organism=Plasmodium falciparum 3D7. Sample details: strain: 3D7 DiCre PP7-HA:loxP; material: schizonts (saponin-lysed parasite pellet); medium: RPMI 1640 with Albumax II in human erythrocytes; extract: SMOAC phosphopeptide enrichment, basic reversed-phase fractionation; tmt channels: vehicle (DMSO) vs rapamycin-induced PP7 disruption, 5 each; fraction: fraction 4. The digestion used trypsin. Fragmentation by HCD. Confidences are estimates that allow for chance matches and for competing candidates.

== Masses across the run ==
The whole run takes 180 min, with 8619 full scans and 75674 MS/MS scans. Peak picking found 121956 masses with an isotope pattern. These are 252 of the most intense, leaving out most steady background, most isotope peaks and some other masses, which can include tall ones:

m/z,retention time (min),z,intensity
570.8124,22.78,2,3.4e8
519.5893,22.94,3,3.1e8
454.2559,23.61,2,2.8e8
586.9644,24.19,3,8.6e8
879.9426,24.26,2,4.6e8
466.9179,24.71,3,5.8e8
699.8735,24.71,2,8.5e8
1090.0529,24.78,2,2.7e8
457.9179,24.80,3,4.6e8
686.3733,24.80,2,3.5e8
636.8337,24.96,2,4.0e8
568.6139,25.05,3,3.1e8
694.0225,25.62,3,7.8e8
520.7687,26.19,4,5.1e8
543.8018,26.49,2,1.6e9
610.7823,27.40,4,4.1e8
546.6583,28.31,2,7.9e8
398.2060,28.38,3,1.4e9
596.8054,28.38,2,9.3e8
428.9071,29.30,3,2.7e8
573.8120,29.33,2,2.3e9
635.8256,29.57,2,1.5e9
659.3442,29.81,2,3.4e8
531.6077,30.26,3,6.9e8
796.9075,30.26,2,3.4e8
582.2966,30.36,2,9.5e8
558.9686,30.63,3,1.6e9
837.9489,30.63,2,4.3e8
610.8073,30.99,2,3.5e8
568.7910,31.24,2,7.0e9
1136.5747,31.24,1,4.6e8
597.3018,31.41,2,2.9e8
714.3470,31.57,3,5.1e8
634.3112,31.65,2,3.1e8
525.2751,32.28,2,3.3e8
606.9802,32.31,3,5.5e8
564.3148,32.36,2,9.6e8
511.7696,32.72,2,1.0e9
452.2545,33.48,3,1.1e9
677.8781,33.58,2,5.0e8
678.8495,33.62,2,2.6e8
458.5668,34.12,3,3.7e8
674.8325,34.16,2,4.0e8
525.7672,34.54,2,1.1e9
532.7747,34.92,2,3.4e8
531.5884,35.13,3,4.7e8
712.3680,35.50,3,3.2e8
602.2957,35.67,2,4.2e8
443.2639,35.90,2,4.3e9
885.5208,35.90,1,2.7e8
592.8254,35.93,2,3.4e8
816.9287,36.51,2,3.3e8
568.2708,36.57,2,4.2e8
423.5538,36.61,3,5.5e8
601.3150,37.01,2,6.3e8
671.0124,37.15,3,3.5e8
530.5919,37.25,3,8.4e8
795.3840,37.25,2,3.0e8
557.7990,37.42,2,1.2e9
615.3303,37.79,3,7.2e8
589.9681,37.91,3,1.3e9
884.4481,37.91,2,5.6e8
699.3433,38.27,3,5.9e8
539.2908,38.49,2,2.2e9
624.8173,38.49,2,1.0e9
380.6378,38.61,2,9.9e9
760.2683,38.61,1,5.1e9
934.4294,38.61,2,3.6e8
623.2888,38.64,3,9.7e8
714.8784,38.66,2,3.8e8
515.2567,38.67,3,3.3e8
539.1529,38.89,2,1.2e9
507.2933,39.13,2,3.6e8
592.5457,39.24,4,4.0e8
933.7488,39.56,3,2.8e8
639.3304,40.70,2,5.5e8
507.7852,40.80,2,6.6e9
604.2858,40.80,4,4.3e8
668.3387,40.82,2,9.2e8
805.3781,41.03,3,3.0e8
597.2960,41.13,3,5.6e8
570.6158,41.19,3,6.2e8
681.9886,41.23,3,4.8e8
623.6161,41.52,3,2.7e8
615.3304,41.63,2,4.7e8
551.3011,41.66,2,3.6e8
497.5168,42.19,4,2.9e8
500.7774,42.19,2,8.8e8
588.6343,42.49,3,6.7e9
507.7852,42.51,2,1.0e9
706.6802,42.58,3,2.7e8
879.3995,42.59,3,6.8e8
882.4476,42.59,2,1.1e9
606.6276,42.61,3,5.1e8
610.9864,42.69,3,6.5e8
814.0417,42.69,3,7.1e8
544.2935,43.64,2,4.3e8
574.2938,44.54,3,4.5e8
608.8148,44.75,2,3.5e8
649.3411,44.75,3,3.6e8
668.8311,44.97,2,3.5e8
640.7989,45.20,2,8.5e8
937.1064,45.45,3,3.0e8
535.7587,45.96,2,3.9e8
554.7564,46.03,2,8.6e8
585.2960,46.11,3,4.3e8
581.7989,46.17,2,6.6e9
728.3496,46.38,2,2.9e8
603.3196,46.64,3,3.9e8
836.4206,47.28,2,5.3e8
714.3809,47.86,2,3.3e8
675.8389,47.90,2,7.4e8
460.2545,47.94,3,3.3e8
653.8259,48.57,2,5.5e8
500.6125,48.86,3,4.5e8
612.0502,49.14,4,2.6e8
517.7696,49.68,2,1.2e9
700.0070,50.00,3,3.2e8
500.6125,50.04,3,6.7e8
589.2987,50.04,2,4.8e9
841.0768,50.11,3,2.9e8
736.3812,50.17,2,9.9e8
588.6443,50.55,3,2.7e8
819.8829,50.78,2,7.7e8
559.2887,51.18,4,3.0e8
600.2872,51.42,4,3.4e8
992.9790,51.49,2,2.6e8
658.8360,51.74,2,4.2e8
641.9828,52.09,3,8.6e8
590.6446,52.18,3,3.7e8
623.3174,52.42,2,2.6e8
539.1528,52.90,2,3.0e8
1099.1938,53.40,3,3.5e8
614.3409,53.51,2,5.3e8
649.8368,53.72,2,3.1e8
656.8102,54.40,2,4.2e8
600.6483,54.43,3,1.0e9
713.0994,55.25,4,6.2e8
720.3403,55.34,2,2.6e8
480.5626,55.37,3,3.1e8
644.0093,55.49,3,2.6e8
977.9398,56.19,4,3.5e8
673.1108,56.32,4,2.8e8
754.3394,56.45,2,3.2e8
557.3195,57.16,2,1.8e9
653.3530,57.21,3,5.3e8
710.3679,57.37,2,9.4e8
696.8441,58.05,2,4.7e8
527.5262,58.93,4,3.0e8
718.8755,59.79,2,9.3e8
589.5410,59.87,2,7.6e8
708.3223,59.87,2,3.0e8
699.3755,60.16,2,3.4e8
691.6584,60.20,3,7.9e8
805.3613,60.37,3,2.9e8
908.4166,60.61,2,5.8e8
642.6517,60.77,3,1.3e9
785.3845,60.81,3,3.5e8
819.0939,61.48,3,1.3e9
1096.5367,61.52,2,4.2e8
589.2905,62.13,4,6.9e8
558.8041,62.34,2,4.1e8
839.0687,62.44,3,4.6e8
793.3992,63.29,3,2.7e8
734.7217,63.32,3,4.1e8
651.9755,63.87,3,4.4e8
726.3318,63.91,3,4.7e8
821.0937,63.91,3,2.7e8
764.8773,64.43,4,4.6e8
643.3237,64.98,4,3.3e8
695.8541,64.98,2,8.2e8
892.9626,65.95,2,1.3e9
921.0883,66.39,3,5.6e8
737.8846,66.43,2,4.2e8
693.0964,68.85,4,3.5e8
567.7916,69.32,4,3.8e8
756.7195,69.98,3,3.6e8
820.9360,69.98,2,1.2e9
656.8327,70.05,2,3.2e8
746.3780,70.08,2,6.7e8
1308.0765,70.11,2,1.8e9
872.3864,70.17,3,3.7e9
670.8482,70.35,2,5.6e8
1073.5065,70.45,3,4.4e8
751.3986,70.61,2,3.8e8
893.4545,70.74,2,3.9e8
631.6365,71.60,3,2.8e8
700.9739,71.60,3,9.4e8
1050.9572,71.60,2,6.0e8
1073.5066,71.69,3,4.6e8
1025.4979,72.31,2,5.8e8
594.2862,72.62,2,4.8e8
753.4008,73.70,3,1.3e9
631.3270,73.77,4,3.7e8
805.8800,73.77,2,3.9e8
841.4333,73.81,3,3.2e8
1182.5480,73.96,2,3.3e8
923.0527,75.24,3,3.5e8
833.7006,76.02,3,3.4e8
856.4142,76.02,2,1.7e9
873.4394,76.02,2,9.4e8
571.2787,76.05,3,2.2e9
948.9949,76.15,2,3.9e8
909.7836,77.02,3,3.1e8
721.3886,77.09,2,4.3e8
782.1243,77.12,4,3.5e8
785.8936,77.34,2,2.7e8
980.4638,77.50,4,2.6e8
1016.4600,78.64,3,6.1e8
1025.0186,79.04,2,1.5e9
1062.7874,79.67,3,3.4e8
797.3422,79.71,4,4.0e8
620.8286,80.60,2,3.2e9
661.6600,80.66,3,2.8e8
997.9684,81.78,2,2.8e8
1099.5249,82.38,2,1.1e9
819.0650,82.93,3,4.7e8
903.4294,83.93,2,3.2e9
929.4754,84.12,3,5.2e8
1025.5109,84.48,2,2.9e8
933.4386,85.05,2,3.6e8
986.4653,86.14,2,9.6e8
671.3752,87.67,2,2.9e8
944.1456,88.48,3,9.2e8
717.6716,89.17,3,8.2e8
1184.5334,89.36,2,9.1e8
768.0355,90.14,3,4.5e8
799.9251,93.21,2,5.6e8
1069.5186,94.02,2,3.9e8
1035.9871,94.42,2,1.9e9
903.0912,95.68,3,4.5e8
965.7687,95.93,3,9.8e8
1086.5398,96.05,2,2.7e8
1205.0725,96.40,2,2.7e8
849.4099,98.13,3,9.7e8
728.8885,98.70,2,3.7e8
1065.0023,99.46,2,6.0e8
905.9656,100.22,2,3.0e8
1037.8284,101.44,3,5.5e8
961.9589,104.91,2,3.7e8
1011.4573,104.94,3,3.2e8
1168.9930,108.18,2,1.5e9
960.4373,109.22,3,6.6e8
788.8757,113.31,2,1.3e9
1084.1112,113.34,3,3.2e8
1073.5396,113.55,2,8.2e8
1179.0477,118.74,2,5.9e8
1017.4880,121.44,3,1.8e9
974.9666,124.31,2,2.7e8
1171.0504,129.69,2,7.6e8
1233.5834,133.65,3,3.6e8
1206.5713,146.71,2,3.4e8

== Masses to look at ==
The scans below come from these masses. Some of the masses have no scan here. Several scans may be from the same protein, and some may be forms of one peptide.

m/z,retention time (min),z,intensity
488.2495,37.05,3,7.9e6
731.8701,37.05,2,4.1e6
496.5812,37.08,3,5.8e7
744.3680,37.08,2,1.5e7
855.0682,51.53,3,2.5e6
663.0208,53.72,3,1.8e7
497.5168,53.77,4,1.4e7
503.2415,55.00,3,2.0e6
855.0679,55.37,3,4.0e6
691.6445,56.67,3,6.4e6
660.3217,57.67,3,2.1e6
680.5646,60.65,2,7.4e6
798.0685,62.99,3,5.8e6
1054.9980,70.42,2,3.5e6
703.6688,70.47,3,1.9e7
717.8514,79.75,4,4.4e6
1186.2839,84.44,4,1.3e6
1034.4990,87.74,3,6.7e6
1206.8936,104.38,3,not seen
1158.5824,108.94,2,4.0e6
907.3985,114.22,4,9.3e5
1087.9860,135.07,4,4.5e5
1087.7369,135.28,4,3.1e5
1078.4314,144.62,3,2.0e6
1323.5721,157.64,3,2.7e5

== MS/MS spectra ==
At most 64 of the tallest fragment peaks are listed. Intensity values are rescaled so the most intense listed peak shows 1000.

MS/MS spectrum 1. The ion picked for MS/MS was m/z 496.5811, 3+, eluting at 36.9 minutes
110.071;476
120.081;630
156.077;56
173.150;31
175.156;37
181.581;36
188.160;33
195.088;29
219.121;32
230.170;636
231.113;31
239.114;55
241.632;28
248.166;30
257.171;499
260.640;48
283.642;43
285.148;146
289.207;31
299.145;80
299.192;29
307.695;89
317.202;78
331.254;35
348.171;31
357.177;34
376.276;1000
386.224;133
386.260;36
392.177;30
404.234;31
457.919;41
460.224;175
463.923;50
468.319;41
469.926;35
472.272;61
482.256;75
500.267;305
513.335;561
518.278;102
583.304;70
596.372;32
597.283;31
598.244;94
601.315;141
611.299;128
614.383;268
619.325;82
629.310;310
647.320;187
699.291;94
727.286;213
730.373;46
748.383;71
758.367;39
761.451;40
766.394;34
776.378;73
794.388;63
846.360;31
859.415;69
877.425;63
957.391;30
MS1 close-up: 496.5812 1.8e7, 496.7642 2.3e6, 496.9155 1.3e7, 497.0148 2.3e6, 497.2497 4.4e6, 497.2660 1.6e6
Assigned peaks:
  110.07 immonium H
  120.08 immonium F
  230.17 whole tag
  239.11 TH internal
  257.17 y2²⁺
  289.21 a1
  307.70 y3²⁺
  317.20 b1
  376.28 y1
  386.22 b2-H3PO4
  463.92 parent-H3PO4³⁺
  500.27 b3-H3PO4
  513.34 y2
  596.37 y3-H2O
  598.24 b3
  614.38 y3
  629.31 b4-H3PO4
  699.29 a4
  727.29 b4
  761.45 y4
  776.38 b5-H3PO4
  877.43 b6-H3PO4
  957.39 b6-H2O
Suggested sequence: [TMT6plex]-SS[Phospho]NEFTHK[TMT6plex]
Conf.: 95%
Protein: P-type ATPase, putative (PF3D7_0319000, O77368)

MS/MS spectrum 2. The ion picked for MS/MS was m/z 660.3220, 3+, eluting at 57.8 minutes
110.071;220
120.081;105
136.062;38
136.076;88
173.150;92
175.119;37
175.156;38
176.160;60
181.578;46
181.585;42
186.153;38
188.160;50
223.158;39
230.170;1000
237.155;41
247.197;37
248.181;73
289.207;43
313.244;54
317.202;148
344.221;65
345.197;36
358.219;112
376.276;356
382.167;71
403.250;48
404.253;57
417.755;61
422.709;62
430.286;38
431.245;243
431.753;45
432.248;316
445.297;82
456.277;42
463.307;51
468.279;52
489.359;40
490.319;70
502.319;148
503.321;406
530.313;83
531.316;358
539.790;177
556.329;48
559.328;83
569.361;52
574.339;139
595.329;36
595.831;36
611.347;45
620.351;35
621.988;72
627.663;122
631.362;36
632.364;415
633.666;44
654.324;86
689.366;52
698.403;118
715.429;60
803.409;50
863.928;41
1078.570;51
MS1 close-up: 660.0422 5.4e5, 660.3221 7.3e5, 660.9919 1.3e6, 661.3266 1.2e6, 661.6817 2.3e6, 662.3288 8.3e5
Assigned peaks:
  120.08 immonium F
  230.17 whole tag
  237.16 b2²⁺
  358.22 b4²⁺
  376.28 y1
  431.75 b5²⁺
  445.30 y2-H3PO4
  456.28 b2-NH3
  539.79 b7²⁺
  569.36 b3-NH3
  574.34 y3-H3PO4
  627.66 parent-H3PO4³⁺
  654.32 b9²⁺
  689.37 y4-H3PO4
  698.40 b4-NH3
  715.43 b4
  803.41 y5-H3PO4
  1078.57 b7
Suggested sequence: [TMT6plex]-RSIEFTDNDES[Phospho]K[TMT6plex]
Conf.: 98%
Protein: RNA helicase (PF3D7_1231600, Q8I5A4)

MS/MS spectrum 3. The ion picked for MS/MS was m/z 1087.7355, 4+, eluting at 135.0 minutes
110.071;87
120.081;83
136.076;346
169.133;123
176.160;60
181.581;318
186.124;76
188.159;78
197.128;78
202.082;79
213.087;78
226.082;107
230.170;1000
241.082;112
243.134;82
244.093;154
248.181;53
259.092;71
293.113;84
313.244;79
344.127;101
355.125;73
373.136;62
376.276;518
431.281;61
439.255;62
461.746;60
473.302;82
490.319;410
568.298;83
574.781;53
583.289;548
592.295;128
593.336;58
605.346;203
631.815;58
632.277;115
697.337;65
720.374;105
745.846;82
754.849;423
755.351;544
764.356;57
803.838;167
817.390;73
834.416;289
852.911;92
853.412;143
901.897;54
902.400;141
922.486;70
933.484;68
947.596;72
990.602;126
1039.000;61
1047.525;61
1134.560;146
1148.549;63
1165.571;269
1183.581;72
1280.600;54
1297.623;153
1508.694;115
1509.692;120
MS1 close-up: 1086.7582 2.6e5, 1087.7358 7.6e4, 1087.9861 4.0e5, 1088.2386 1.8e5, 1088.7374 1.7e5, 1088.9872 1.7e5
Assigned peaks:
  110.07 immonium H
  136.08 immonium Y
  169.13 PV-CO internal
  197.13 PV internal
  202.08 SN internal
  213.09 DP internal
  230.17 whole tag
  241.08 EE-H2O internal
  243.13 LE internal
  244.09 QD internal
  259.09 EE internal
  293.11 EY internal
  344.13 DPM internal
  355.13 ENE-H2O internal
  373.14 ENE internal
  376.28 y1
  439.26 PVLE internal
  461.75 b6-H3PO4²⁺
  473.30 b2
  490.32 y2
  568.30 PVLEE internal
  583.29 b8-H3PO4²⁺
  593.34 b3-NH3
  605.35 y3
  631.82 b9-H3PO4²⁺
  632.28 b8²⁺
  697.34 b10-H3PO4²⁺
  720.37 y4
  754.85 b11-H3PO4²⁺
  755.35 b11-H3PO4²⁺ iso1
  803.84 b11²⁺
  817.39 y5-NH3
  834.42 y5
  852.91 b13-H3PO4²⁺
  853.41 b13-H3PO4²⁺ iso1
  901.90 b13²⁺
  922.49 b6-H3PO4
  933.48 y6
  1047.53 y7
  1134.56 y8
  1165.57 b8-H3PO4
  1280.60 y9-NH3
  1297.62 y9
  1508.69 b11-H3PO4
  1509.69 b11-H3PO4 iso1
Suggested sequence: [TMT6plex]-SRHWGS[Phospho]QDPMDPVLEEYENEENVYSNVNDDNK[TMT6plex]
Conf.: 95%
Protein: P-type ATPase, putative (PF3D7_0319000, O77368)

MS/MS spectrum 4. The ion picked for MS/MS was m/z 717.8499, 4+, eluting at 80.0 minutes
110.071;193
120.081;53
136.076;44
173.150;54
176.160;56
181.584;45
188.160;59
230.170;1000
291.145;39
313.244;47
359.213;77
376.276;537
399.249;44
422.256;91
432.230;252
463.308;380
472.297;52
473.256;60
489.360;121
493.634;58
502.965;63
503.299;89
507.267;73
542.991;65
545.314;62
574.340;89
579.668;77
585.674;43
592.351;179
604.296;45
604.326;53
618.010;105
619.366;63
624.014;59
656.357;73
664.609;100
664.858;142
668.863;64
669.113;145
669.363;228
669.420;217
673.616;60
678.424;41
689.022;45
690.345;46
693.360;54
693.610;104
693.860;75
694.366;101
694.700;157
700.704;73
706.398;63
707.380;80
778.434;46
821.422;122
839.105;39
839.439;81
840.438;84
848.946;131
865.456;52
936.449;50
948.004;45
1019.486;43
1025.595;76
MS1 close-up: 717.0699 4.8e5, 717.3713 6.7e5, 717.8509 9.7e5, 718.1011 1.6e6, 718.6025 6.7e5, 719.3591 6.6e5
Assigned peaks:
  110.07 immonium H
  120.08 immonium F
  230.17 whole tag
  376.28 y1
  399.25 b6³⁺
  432.23 b2
  463.31 y2
  545.31 b3
  574.34 y3-H2O
  592.35 y3
  690.35 y4-NH3
  693.36 parent-H3PO4⁴⁺
  693.61 parent-H3PO4⁴⁺ iso1
  693.86 parent-H3PO4⁴⁺ iso2
  707.38 y4
  821.42 y5
  936.45 y6
  1019.49 y7-H3PO4
Suggested sequence: [TMT6plex]-SDLHK[TMT6plex]RS[Phospho]IEFT[Phospho]DNDESK[TMT6plex]
Conf.: 99%
Protein: RNA helicase (PF3D7_1231600, Q8I5A4)

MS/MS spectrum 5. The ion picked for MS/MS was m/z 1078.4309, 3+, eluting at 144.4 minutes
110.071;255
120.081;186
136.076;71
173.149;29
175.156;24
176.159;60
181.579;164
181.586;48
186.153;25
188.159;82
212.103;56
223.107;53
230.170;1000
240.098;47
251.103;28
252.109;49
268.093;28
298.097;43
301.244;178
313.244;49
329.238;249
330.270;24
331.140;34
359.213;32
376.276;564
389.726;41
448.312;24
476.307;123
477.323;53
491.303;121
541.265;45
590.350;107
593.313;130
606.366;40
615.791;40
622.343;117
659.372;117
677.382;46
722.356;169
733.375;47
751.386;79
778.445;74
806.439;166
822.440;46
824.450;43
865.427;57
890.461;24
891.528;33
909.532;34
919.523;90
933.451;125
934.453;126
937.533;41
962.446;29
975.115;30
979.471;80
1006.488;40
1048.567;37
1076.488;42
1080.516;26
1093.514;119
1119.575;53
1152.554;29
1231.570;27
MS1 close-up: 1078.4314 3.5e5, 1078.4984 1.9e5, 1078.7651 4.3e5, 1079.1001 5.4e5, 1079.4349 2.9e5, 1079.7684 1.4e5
Assigned peaks:
  110.07 immonium H
  120.08 immonium F
  230.17 whole tag
  252.11 HN internal
  298.10 C[Carbamidomethyl]H internal
  301.24 a1
  329.24 b1
  376.28 y1
  448.31 a2
  476.31 b2
  491.30 y2
  590.35 b3
  615.79 y8²⁺
  622.34 y3
  659.37 b4-H2O
  677.38 b4
  733.38 y4-H2O
  751.39 y4
  806.44 b5-H2O
  824.45 b5
  865.43 y5
  919.52 b6-H2O
  937.53 b6
  962.45 y6-NH3
  979.47 y6
  1048.57 b7-H2O
  1076.49 y7-NH3
  1093.51 y7
Suggested sequence: [TMT6plex]-VFNSFLES[Phospho]S[Phospho]ES[Phospho]FC[Carbamidomethyl]HNNNEMDK[TMT6plex]
Conf.: 80%
Lower-ranked matches: something unlisted, probability 20%
Protein: P-type ATPase, putative (PF3D7_0319000, O77368), if the peptide is right

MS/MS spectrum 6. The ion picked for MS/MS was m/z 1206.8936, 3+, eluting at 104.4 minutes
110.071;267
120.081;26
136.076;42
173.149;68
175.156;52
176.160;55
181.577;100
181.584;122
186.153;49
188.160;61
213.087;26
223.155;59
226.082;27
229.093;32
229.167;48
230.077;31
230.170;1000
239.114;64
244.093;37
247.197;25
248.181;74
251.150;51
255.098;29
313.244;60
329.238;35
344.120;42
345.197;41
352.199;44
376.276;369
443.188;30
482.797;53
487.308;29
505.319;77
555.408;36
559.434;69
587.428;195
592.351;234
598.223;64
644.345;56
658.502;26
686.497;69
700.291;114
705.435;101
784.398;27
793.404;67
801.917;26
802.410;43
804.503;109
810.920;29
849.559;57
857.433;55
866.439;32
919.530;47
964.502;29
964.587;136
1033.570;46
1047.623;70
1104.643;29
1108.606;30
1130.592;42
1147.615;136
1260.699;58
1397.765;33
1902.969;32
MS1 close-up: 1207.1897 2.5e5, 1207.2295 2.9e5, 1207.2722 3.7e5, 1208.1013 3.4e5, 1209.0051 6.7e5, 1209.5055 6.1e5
Assigned peaks:
  110.07 immonium H
  136.08 immonium Y
  223.16 HI-CO internal
  229.09 NN internal
  230.08 ND internal
  230.17 whole tag
  239.11 TH internal
  244.09 DQ internal
  251.15 HI internal
  344.12 NND internal
  352.20 ITH internal
  376.28 y1
  443.19 NNDV internal
  482.80 b4²⁺
  487.31 y2-H2O
  505.32 y2
  559.43 a1
  587.43 b1
  592.35 y3
  658.50 a2
  686.50 b2
  705.44 y4
  804.50 y5
  849.56 b3
  919.53 y6
  964.59 b4
  1033.57 y7
  1047.62 b5-H3PO4
  1104.64 b6-H3PO4
  1130.59 y8-NH3
  1147.62 y8
  1260.70 y9
  1397.77 y10
Suggested sequence: [TMT6plex]-K[TMT6plex]VYDT[Phospho]GS[Phospho]S[Phospho]NNDQITHINNDVISEK[TMT6plex]
Conf.: 45%
Lower-ranked matches: [TMT6plex]-K[TMT6plex]VYDT[Phospho]GS[Phospho]SNNDQIT[Phospho]HINNDVISEK[TMT6plex], probability 20%; [TMT6plex]-K[TMT6plex]VYDT[Phospho]GSS[Phospho]NNDQIT[Phospho]HINNDVISEK[TMT6plex], probability 15%; [TMT6plex]-K[TMT6plex]VYDTGS[Phospho]S[Phospho]NNDQIT[Phospho]HINNDVISEK[TMT6plex], probability 10%
Protein: P-type ATPase, putative (PF3D7_0319000, O77368)

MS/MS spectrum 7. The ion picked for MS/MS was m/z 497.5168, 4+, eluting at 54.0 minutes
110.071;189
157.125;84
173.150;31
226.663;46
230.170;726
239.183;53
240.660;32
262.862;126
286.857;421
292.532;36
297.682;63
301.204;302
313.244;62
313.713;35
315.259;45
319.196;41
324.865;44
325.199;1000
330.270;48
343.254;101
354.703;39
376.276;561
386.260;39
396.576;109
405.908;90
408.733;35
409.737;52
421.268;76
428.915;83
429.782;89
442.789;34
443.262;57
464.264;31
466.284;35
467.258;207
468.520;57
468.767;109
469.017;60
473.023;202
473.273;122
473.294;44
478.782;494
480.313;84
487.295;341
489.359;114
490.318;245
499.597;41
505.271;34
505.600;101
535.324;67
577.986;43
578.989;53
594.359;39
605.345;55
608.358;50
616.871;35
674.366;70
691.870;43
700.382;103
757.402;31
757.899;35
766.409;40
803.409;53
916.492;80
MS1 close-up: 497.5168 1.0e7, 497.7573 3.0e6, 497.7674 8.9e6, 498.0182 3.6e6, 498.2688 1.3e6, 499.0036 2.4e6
Assigned peaks:
  230.17 whole tag
  286.86 b3³⁺
  325.20 b4³⁺
  376.28 y1
  405.91 b6³⁺
  421.27 b3-NH3²⁺
  429.78 b3²⁺
  473.02 parent-H3PO4⁴⁺
  473.27 parent-H3PO4⁴⁺ iso1
  473.29 y2-NH3
  478.78 b4-NH3²⁺
  487.30 b4²⁺
  490.32 y2
  535.32 b5-NH3²⁺
  605.35 y3
  608.36 b6²⁺
  674.37 y4-H3PO4
  700.38 b8-H3PO4²⁺
  757.40 b9-H3PO4²⁺
  757.90 b9-H3PO4²⁺ iso1
  803.41 y5-H3PO4
  916.49 y6-H3PO4
Suggested sequence: [TMT6plex]-RK[TMT6plex]DDIES[Phospho]DNK[TMT6plex]
Conf.: 99%
Protein: RNA helicase (PF3D7_1231600, Q8I5A4)

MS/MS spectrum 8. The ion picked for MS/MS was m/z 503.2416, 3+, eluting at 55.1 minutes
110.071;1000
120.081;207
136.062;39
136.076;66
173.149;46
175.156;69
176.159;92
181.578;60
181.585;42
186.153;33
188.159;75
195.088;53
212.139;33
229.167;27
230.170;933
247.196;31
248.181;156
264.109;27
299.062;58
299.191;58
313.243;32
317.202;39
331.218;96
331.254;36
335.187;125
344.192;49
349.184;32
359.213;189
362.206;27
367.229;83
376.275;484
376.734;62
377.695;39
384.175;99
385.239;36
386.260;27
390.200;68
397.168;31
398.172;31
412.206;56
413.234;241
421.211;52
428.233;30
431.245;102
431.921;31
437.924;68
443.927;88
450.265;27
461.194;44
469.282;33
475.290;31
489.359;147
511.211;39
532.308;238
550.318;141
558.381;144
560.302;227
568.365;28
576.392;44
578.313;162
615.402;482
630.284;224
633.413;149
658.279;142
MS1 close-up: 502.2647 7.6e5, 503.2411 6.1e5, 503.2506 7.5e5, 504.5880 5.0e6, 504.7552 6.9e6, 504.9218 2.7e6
Assigned peaks:
  110.07 immonium H
  120.08 immonium F
  195.09 HG internal
  230.17 whole tag
  349.18 b4-H3PO4²⁺
  376.28 y1
  376.73 y5-H3PO4²⁺
  377.70 b5-H3PO4²⁺
  397.17 b1
  398.17 b4²⁺
  413.23 b2-H3PO4
  450.27 y6-H3PO4²⁺
  461.19 b6-H3PO4²⁺
  489.36 y2
  511.21 b2
  558.38 y3-H3PO4
  560.30 b3-H3PO4
  615.40 y4-H3PO4
  630.28 a3
  658.28 b3
Suggested sequence: [TMT6plex]-S[Phospho]NFHGS[Phospho]LK[TMT6plex]
Conf.: 99%
Protein: P-type ATPase, putative (PF3D7_0319000, O77368)

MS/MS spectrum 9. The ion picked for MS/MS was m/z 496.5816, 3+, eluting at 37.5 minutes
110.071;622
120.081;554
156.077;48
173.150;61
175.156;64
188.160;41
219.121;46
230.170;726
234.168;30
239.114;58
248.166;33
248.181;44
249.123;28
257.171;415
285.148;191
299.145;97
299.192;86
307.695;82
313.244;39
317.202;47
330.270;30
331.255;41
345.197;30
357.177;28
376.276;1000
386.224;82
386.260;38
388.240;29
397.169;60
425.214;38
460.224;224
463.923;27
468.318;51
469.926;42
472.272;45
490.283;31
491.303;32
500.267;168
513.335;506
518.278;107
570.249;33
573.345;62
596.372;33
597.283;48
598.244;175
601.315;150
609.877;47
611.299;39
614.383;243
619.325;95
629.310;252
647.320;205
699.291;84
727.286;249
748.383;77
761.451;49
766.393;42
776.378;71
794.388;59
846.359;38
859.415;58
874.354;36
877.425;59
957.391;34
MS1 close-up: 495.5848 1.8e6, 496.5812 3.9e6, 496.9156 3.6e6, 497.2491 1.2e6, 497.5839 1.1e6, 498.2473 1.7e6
Same precursor as scan 1. The peaks in common include that scan's b3, b4, y1, y2, y2²⁺, y3, y3²⁺ and y4.
Assigned peaks:
  110.07 immonium H
  120.08 immonium F
  230.17 whole tag
  239.11 TH internal
  249.12 FT internal
  257.17 y2²⁺
  307.70 y3²⁺
  317.20 b1
  376.28 y1
  386.22 b2-H3PO4
  463.92 parent-H3PO4³⁺
  500.27 b3-H3PO4
  513.34 y2
  570.25 a3
  596.37 y3-H2O
  598.24 b3
  614.38 y3
  629.31 b4-H3PO4
  699.29 a4
  727.29 b4
  761.45 y4
  776.38 b5-H3PO4
  846.36 a5
  874.35 b5
  877.43 b6-H3PO4
  957.39 b6-H2O
Suggested sequence: [TMT6plex]-SS[Phospho]NEFTHK[TMT6plex]
Conf.: 60%
Lower-ranked matches: [TMT6plex]-S[Phospho]SNEFTHK[TMT6plex], probability 40%
Protein: P-type ATPase, putative (PF3D7_0319000, O77368)

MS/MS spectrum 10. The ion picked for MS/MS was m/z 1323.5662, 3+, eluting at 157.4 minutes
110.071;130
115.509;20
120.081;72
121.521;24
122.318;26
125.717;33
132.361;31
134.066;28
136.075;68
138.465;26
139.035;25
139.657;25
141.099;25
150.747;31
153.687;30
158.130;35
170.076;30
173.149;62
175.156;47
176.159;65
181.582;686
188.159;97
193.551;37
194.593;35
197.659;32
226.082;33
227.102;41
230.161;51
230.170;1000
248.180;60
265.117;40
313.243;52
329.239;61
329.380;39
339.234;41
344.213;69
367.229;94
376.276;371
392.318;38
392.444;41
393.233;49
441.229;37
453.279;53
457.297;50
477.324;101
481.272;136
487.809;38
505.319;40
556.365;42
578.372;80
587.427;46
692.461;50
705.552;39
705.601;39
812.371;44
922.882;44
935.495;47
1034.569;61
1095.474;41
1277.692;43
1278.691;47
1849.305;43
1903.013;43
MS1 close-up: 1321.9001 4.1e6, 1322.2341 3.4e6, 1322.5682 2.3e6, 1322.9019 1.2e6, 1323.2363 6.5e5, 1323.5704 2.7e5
Assigned peaks: -
Suggested sequence: not identified

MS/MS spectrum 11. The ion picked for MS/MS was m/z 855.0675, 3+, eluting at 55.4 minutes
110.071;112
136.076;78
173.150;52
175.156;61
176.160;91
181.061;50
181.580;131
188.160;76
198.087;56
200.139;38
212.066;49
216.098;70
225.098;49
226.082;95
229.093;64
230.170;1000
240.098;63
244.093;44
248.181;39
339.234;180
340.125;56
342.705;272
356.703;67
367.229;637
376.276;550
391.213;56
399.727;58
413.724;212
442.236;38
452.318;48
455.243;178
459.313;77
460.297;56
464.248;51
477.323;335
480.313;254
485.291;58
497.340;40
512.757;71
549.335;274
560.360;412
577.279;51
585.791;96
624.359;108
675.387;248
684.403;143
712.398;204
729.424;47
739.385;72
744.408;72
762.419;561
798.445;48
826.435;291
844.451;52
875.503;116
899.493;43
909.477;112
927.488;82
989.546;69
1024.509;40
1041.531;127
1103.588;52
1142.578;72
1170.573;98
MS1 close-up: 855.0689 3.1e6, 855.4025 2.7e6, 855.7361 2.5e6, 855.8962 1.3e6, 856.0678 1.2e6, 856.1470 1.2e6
Assigned peaks:
  110.07 immonium H
  136.08 immonium Y
  198.09 NT-H2O internal
  216.10 NT internal
  226.08 NE-H2O internal
  229.09 NN internal
  230.17 whole tag
  244.09 NE internal
  339.23 a1
  356.70 b4-H3PO4²⁺
  367.23 b1
  376.28 y1
  413.72 b5-H3PO4²⁺
  452.32 a2
  459.31 y2-H2O
  460.30 y2-NH3
  464.25 b6-H3PO4²⁺
  477.32 y2
  480.31 b2
  549.34 b3-H3PO4
  560.36 y3-CH4SO
  585.79 b8-H3PO4²⁺
  624.36 y3
  675.39 y4-CH4SO
  712.40 b4-H3PO4
  739.39 y4
  762.42 y5-CH4SO
  826.44 b5-H3PO4
  875.50 y6-CH4SO
  927.49 b6-H3PO4
  989.55 y7-CH4SO
  1041.53 b7-H3PO4
  1103.59 y8-CH4SO
  1170.57 b8-H3PO4
Suggested sequence: [TMT6plex]-HIS[Phospho]YNTNEQNNLSDM[Oxidation]TK[TMT6plex]
Conf.: 95%
Protein: P-type ATPase, putative (PF3D7_0319000, O77368)

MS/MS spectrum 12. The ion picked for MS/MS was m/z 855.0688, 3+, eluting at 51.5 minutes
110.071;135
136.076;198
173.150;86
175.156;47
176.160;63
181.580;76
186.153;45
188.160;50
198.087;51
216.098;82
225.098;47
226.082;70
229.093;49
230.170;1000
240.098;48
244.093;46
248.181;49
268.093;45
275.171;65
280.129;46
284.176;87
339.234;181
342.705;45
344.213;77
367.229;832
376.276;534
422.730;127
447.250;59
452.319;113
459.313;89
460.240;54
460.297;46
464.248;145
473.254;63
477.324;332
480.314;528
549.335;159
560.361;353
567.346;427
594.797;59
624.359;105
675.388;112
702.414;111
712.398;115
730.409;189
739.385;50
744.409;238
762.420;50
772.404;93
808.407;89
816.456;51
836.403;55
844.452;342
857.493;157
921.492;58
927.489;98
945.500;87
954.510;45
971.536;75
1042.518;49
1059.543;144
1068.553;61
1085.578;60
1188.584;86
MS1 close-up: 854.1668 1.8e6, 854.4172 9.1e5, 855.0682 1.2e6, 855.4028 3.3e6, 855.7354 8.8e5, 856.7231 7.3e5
The same precursor as scan 11, but 4 min earlier. A modification may sit on another residue here, which would move the fragments between the two sites. Shared peaks include that scan's b1, b2, y1, y2, y3 and y4.
Assigned peaks:
  110.07 immonium H
  136.08 immonium Y
  198.09 NT-H2O internal
  216.10 NT internal
  226.08 NE-H2O internal
  229.09 NN internal
  230.17 whole tag
  244.09 NE internal
  275.17 b3-H2O²⁺
  284.18 b3²⁺
  339.23 a1
  367.23 b1
  376.28 y1
  422.73 b5²⁺
  452.32 a2
  459.31 y2-H2O
  460.30 y2-NH3
  464.25 b6-H2O²⁺
  473.25 b6²⁺
  477.32 y2
  480.31 b2
  549.34 b3-H2O
  560.36 y3-CH4SO
  567.35 b3
  594.80 b8²⁺
  624.36 y3
  675.39 y4-CH4SO
  702.41 a4
  712.40 b4-H2O
  730.41 b4
  739.39 y4
  808.41 y5-H3PO4
  816.46 a5
  844.45 b5
  921.49 y6-H3PO4
  927.49 b6-H2O
  945.50 b6
  1042.52 b7-NH3
  1059.54 b7
  1188.58 b8
Suggested sequence: [TMT6plex]-HISYNTNEQNNLS[Phospho]DM[Oxidation]TK[TMT6plex]
Conf.: 99%
Protein: P-type ATPase, putative (PF3D7_0319000, O77368)

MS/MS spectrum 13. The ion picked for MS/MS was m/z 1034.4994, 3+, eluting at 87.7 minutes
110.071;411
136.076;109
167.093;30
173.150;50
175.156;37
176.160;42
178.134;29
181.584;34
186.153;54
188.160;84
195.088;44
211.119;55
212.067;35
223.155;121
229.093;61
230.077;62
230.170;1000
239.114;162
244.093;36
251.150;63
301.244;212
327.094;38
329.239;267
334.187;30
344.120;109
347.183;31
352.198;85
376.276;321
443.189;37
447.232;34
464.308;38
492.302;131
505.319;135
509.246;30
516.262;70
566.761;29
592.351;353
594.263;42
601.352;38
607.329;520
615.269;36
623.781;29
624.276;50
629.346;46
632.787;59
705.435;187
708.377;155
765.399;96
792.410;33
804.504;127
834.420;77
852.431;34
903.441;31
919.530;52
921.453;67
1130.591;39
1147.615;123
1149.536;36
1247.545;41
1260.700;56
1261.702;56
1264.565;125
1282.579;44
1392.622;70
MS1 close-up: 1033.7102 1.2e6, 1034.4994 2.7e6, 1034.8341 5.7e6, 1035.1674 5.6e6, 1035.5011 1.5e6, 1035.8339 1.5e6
Assigned peaks:
  110.07 immonium H
  136.08 immonium Y
  211.12 TH-CO internal
  223.16 HI-CO internal
  229.09 NN internal
  230.08 ND internal
  230.17 whole tag
  239.11 TH internal
  244.09 DQ internal
  251.15 HI internal
  301.24 a1
  329.24 b1
  334.19 ITH-H2O internal
  344.12 NND internal
  352.20 ITH internal
  376.28 y1
  443.19 NNDV internal
  464.31 a2
  492.30 b2
  505.32 y2
  592.35 y3
  607.33 b3
  705.44 y4
  708.38 b4
  765.40 b5
  804.50 y5
  834.42 b6-H2O
  852.43 b6
  919.53 y6
  921.45 b7-H3PO4
  1130.59 y8-NH3
  1147.62 y8
  1149.54 b9-H3PO4
  1260.70 y9
  1261.70 y9 iso1
  1264.57 b10-H3PO4
  1392.62 b11-H3PO4
Suggested sequence: [TMT6plex]-VYDTGSS[Phospho]NNDQITHINNDVISEK[TMT6plex]
Conf.: 90%
Lower-ranked matches: [TMT6plex]-VYDTGS[Phospho]SNNDQITHINNDVISEK[TMT6plex], probability 5%
Protein: P-type ATPase, putative (PF3D7_0319000, O77368)

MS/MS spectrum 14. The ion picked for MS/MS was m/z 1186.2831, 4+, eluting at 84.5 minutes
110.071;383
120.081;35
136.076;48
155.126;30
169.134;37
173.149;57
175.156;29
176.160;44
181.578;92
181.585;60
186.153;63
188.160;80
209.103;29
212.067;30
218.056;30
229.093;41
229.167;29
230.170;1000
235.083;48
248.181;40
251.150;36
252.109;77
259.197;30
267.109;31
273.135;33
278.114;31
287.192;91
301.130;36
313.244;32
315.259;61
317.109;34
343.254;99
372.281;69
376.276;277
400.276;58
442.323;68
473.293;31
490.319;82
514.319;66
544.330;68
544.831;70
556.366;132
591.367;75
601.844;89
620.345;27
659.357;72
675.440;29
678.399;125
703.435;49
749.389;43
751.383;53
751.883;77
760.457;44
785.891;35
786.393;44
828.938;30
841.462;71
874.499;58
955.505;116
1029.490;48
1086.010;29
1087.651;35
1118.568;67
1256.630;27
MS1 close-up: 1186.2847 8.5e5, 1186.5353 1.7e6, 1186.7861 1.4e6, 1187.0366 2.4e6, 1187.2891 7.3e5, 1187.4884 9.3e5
Assigned peaks:
  110.07 immonium H
  136.08 immonium Y
  230.17 whole tag
  259.20 a1
  287.19 b1
  372.28 a2
  376.28 y1
  400.28 b2
  473.29 y2-NH3
  490.32 y2
  514.32 b3
  544.33 b6²⁺
  544.83 b6²⁺ iso1
  591.37 y3
  601.84 b7²⁺
  659.36 b8²⁺
  678.40 y4
  751.38 b10-H3PO4²⁺
  751.88 b10-H3PO4²⁺ iso1
  841.46 y5
  955.51 y6
  1087.65 b6
  1118.57 y7
Suggested sequence: [TMT6plex]-GINTK[TMT6plex]DDDS[Phospho]DSIEEDNHLLS[Phospho]NDVNNNHYNYSTNK[TMT6plex]
Conf.: 45%
Lower-ranked matches: [TMT6plex]-GINTK[TMT6plex]DDDS[Phospho]DS[Phospho]IEEDNHLLSNDVNNNHYNYSTNK[TMT6plex], probability 40%; [TMT6plex]-GINTK[TMT6plex]DDDSDS[Phospho]IEEDNHLLS[Phospho]NDVNNNHYNYSTNK[TMT6plex], probability 5%
Protein: 60S ribosomal export protein NMD3, putative (PF3D7_0729300, Q8IBG6)

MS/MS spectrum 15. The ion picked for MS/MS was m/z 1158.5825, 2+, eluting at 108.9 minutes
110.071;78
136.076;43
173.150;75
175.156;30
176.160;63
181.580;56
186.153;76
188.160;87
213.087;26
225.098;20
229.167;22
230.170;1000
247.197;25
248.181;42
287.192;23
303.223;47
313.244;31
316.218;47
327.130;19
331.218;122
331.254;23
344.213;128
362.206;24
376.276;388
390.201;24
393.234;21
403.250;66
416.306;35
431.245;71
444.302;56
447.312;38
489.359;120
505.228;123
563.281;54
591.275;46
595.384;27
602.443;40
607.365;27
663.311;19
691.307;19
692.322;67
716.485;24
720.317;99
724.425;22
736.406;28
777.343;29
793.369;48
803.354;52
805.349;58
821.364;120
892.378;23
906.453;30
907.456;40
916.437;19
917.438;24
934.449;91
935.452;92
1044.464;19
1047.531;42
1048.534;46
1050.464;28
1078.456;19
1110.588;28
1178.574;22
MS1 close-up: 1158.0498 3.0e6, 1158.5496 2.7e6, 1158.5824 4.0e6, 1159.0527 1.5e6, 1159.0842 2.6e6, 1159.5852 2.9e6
Assigned peaks:
  230.17 whole tag
  316.22 a1
  344.21 b1
  376.28 y1
  403.25 a2
  431.25 b2
  489.36 y2
  563.28 a3
  591.28 b3
  602.44 y3
  692.32 a4
  716.49 y4
  720.32 b4
  793.37 a5
  803.35 b5-H2O
  821.36 b5
  906.45 a6
  916.44 b6-H2O
  934.45 b6
  935.45 b6 iso1
  1047.53 b7
  1048.53 b7 iso1
Suggested sequence: [TMT6plex]-NSC[Carbamidomethyl]ETLLES[Phospho]EQNLLK[TMT6plex]
Conf.: 99%
Protein: Inner membrane complex sub-compartment protein 3 (PF3D7_1460600, Q8IKM6)

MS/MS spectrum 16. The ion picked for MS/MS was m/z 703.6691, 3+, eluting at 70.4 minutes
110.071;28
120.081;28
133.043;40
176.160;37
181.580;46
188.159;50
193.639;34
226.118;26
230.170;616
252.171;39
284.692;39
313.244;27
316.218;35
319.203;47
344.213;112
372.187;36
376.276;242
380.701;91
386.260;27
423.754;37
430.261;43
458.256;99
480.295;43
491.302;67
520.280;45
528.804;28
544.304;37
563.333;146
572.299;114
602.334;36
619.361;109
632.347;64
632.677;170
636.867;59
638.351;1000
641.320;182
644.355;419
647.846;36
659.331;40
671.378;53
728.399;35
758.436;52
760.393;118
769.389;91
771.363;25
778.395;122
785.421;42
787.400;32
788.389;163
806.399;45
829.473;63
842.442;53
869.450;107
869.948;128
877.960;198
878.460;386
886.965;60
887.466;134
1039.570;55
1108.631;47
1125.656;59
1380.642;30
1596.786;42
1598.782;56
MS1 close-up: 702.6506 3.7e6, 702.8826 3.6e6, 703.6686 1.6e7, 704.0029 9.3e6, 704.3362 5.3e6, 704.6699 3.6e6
Assigned peaks:
  120.08 immonium F
  230.17 whole tag
  316.22 a1
  344.21 b1
  376.28 y1
  423.75 y5²⁺
  430.26 a2
  458.26 b2
  480.30 y6²⁺
  491.30 y2
  544.30 a3
  563.33 y8-H3PO4²⁺
  572.30 b3
  602.33 y3-NH3
  619.36 y3
  636.87 y9-H3PO4²⁺
  641.32 b4-H3PO4
  758.44 y4-NH3
  788.39 b5-H3PO4
  829.47 y5-NH3
  1125.66 y8-H3PO4
Suggested sequence: [TMT6plex]-NNNS[Phospho]FPS[Phospho]LARQDK[TMT6plex]
Conf.: 99%
Protein: P-type ATPase, putative (PF3D7_0319000, O77368)

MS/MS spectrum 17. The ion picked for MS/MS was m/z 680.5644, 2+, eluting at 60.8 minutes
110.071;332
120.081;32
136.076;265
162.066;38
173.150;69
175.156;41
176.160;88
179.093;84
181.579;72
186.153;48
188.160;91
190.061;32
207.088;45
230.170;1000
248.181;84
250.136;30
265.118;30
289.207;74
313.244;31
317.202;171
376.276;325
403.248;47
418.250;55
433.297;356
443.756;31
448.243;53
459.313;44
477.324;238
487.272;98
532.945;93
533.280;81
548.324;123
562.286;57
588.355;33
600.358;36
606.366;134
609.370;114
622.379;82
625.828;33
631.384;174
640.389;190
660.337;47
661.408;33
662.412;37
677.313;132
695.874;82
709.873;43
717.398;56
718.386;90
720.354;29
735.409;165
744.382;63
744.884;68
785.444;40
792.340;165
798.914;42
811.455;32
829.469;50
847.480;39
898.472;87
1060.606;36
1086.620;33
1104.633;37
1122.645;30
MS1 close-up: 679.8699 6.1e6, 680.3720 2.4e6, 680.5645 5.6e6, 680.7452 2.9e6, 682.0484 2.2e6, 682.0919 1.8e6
Assigned peaks: -
Suggested sequence: none found

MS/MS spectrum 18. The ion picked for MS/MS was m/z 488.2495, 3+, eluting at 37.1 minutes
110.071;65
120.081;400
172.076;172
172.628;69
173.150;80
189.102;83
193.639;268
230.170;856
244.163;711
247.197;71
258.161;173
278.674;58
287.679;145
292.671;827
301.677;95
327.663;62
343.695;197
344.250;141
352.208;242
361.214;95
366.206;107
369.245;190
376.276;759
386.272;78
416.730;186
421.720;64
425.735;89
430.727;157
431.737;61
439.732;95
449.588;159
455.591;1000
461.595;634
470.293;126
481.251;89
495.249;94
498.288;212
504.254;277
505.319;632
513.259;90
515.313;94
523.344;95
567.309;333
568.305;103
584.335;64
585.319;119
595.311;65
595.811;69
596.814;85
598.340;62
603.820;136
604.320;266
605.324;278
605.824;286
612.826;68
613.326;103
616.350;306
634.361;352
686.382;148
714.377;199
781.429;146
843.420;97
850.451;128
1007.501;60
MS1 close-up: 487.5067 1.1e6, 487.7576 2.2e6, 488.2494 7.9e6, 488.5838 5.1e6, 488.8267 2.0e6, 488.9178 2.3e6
Assigned peaks:
  120.08 immonium F
  193.64 b1²⁺
  230.17 whole tag
  258.16 b2²⁺
  292.67 b3-H3PO4²⁺
  366.21 b4-H3PO4²⁺
  376.28 y1
  386.27 b1
  430.73 b5-H3PO4²⁺
  455.59 parent-H3PO4³⁺
  495.25 b6-H3PO4²⁺
  498.29 b2-NH3
  505.32 y2
  515.31 b2
  584.34 b3-H3PO4
  616.35 y3-H2O
  634.36 y3
  781.43 y4
  850.45 y5-H3PO4
Suggested sequence: [TMT6plex]-RES[Phospho]FEEK[TMT6plex]
Conf.: 99%
Protein: RNA helicase (PF3D7_1231600, Q8I5A4)

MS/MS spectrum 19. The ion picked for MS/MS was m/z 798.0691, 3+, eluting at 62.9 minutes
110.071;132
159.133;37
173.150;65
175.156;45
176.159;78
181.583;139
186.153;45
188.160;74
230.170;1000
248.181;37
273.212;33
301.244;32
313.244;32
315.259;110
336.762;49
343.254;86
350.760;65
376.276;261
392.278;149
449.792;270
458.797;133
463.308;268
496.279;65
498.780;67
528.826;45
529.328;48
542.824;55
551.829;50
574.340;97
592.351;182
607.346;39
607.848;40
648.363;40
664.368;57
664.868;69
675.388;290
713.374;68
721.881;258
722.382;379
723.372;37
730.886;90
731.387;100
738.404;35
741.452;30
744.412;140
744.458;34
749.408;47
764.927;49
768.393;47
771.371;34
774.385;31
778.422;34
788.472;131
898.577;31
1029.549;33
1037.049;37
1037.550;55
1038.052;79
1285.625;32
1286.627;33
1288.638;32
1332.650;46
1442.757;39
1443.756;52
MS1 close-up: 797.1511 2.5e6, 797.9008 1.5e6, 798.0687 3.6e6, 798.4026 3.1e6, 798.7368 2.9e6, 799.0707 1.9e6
Assigned peaks:
  230.17 whole tag
  315.26 a1
  343.25 b1
  350.76 b2²⁺
  376.28 y1
  392.28 b3-H3PO4²⁺
  449.79 b4-H3PO4²⁺
  463.31 y2
  498.78 b4²⁺
  542.82 b6-H3PO4²⁺
  574.34 y3-H2O
  592.35 y3
  607.35 b7-H3PO4²⁺
  607.85 b7-H3PO4²⁺ iso1
  664.37 b8-H3PO4²⁺
  664.87 b8-H3PO4²⁺ iso1
  675.39 y4-CH4SO
  721.88 b9-H3PO4²⁺
  722.38 b9-H3PO4²⁺ iso1
  778.42 b10-H3PO4²⁺
  788.47 y5-CH4SO
  898.58 b4-H3PO4
  1332.65 y10-CH4SO
  1442.76 b9-H3PO4
  1443.76 b9-H3PO4 iso1
Suggested sequence: [TMT6plex]-IK[TMT6plex]T[Phospho]DGEENDIM[Oxidation]ESK[TMT6plex]
Conf.: 99%
Protein: RNA helicase (PF3D7_1231600, Q8I5A4)

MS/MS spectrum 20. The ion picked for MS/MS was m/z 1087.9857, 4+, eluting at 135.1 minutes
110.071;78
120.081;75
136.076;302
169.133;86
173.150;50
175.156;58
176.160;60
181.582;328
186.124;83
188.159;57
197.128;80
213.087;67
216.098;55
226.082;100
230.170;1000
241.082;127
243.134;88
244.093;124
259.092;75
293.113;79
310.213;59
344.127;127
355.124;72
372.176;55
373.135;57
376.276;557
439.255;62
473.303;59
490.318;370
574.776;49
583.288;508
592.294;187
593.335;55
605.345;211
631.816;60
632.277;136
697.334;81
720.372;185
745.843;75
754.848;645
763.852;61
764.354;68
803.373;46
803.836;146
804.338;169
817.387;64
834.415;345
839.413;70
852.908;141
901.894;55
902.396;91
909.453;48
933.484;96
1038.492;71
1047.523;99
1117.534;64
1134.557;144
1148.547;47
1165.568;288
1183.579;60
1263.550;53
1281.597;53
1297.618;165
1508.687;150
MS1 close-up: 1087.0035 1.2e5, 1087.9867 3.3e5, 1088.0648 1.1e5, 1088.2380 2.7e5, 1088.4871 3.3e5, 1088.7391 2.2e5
Assigned peaks:
  110.07 immonium H
  136.08 immonium Y
  169.13 PV-CO internal
  197.13 PV internal
  213.09 DP internal
  216.10 QD-CO internal
  230.17 whole tag
  241.08 EE-H2O internal
  243.13 LE internal
  244.09 QD internal
  259.09 EE internal
  293.11 EY internal
  310.21 PVL internal
  344.13 DPM internal
  355.12 ENE-H2O internal
  372.18 LEE internal
  373.14 ENE internal
  376.28 y1
  439.26 PVLE internal
  473.30 b2
  490.32 y2
  583.29 b8-H3PO4²⁺
  593.34 b3-NH3
  605.35 y3
  631.82 b9-H3PO4²⁺
  632.28 b8²⁺
  697.33 b10-H3PO4²⁺
  720.37 y4
  754.85 b11-H3PO4²⁺
  803.37 b12-H3PO4²⁺
  803.84 b11²⁺
  804.34 b11²⁺ iso1
  817.39 y5-NH3
  834.42 y5
  852.91 b13-H3PO4²⁺
  901.89 b13²⁺
  902.40 b13²⁺ iso1
  909.45 b14-H3PO4²⁺
  933.48 y6
  1038.49 b16-H3PO4²⁺
  1047.52 y7
  1117.53 y8-NH3
  1134.56 y8
  1165.57 b8-H3PO4
  1263.55 b8
  1297.62 y9
  1508.69 b11-H3PO4
Suggested sequence: [TMT6plex]-SRHWGS[Phospho]QDPMDPVLEEYENEENVYSNVNDDNK[TMT6plex] via the M+1 peak
Conf.: 90%
Protein: P-type ATPase, putative (PF3D7_0319000, O77368)

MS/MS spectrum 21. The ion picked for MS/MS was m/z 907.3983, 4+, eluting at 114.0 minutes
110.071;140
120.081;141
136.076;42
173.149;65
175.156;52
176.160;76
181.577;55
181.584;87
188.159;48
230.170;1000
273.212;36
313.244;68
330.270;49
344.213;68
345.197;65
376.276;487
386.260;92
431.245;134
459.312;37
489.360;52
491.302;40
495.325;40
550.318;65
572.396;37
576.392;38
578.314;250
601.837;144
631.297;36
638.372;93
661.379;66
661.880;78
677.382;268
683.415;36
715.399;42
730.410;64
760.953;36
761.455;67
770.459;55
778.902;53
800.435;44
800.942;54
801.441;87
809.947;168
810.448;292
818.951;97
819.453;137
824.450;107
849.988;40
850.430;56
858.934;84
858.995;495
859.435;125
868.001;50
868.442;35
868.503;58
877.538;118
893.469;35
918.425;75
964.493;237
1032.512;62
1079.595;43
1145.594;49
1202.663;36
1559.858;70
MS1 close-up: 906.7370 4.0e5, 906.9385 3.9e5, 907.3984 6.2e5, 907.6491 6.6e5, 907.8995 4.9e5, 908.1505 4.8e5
Assigned peaks:
  110.07 immonium H
  120.08 immonium F
  230.17 whole tag
  344.21 b1
  376.28 y1
  431.25 b2
  491.30 y2
  550.32 a3
  578.31 b3
  638.37 y3
  661.38 y7²⁺
  661.88 y7²⁺ iso1
  677.38 b4
  824.45 b5
  893.47 b6-H3PO4
  964.49 y6
Suggested sequence: [TMT6plex]-NSFVFS[Phospho]S[Phospho]S[Phospho]DNEEENLHK[TMT6plex]PNDFDK[TMT6plex]
Conf.: 90%
Protein: 60S ribosomal export protein NMD3, putative (PF3D7_0729300, Q8IBG6)

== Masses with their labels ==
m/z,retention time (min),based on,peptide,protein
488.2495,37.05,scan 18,[TMT6plex]-RES[Phospho]FEEK[TMT6plex],RNA helicase (Q8I5A4)
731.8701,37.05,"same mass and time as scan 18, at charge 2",[TMT6plex]-RES[Phospho]FEEK[TMT6plex],RNA helicase (Q8I5A4)
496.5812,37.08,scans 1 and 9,[TMT6plex]-SS[Phospho]NEFTHK[TMT6plex],"P-type ATPase, putative (O77368)"
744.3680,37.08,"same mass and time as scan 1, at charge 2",[TMT6plex]-SS[Phospho]NEFTHK[TMT6plex],"P-type ATPase, putative (O77368)"
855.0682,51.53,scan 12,[TMT6plex]-HISYNTNEQNNLS[Phospho]DM[Oxidation]TK[TMT6plex],"P-type ATPase, putative (O77368)"
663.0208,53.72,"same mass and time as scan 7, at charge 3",[TMT6plex]-RK[TMT6plex]DDIES[Phospho]DNK[TMT6plex],RNA helicase (Q8I5A4)
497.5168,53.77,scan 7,[TMT6plex]-RK[TMT6plex]DDIES[Phospho]DNK[TMT6plex],RNA helicase (Q8I5A4)
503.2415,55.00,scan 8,[TMT6plex]-S[Phospho]NFHGS[Phospho]LK[TMT6plex],"P-type ATPase, putative (O77368)"
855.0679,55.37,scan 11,[TMT6plex]-HIS[Phospho]YNTNEQNNLSDM[Oxidation]TK[TMT6plex],"P-type ATPase, putative (O77368)"
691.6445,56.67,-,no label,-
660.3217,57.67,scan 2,[TMT6plex]-RSIEFTDNDES[Phospho]K[TMT6plex],RNA helicase (Q8I5A4)
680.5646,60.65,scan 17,no label,-
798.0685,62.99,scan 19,[TMT6plex]-IK[TMT6plex]T[Phospho]DGEENDIM[Oxidation]ESK[TMT6plex],RNA helicase (Q8I5A4)
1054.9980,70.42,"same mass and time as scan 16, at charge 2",[TMT6plex]-NNNS[Phospho]FPS[Phospho]LARQDK[TMT6plex],"P-type ATPase, putative (O77368)"
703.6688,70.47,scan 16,[TMT6plex]-NNNS[Phospho]FPS[Phospho]LARQDK[TMT6plex],"P-type ATPase, putative (O77368)"
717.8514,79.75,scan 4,[TMT6plex]-SDLHK[TMT6plex]RS[Phospho]IEFT[Phospho]DNDESK[TMT6plex],RNA helicase (Q8I5A4)
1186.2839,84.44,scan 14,[TMT6plex]-GINTK[TMT6plex]DDDS[Phospho]DSIEEDNHLLS[Phospho]NDVNNNHYNYSTNK[TMT6plex] (site uncertain),"60S ribosomal export protein NMD3, putative (Q8IBG6)"
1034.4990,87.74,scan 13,[TMT6plex]-VYDTGSS[Phospho]NNDQITHINNDVISEK[TMT6plex] (site uncertain),"P-type ATPase, putative (O77368)"
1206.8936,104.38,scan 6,[TMT6plex]-K[TMT6plex]VYDT[Phospho]GS[Phospho]S[Phospho]NNDQITHINNDVISEK[TMT6plex] (site uncertain),"P-type ATPase, putative (O77368)"
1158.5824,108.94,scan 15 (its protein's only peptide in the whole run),[TMT6plex]-NSC[Carbamidomethyl]ETLLES[Phospho]EQNLLK[TMT6plex],Inner membrane complex sub-compartment protein 3 (Q8IKM6) (rests on one peptide)
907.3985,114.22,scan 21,[TMT6plex]-NSFVFS[Phospho]S[Phospho]S[Phospho]DNEEENLHK[TMT6plex]PNDFDK[TMT6plex],"60S ribosomal export protein NMD3, putative (Q8IBG6)"
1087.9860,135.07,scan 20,[TMT6plex]-SRHWGS[Phospho]QDPMDPVLEEYENEENVYSNVNDDNK[TMT6plex] via the M+1 peak,"P-type ATPase, putative (O77368)"
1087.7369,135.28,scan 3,[TMT6plex]-SRHWGS[Phospho]QDPMDPVLEEYENEENVYSNVNDDNK[TMT6plex],"P-type ATPase, putative (O77368)"
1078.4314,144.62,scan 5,[TMT6plex]-VFNSFLES[Phospho]S[Phospho]ES[Phospho]FC[Carbamidomethyl]HNNNEMDK[TMT6plex] (uncertain),"P-type ATPase, putative (O77368), if the peptide is right"
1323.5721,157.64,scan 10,no label,-

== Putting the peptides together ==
- Scans 1, 3, 6, 8, 9, 11, 12, 13, 16 and 20: 7 peptides of P-type ATPase, putative (PF3D7_0319000, O77368). These scans cover residues 299-315, 380-403, 695-726, 1312-1319, 1332-1344 and 1816-1823 of its 1864 residues. Scan 5 may belong here too.
- Scans 2, 4, 7, 18 and 19: 5 peptides of RNA helicase (PF3D7_1231600, Q8I5A4). These scans cover residues 5-21, 24-37, 206-212 and 225-234 of its 1168 residues.
- Scans 14 and 21: 2 peptides of 60S ribosomal export protein NMD3, putative (PF3D7_0729300, Q8IBG6). These scans cover residues 677-710 and 729-751 of its 888 residues.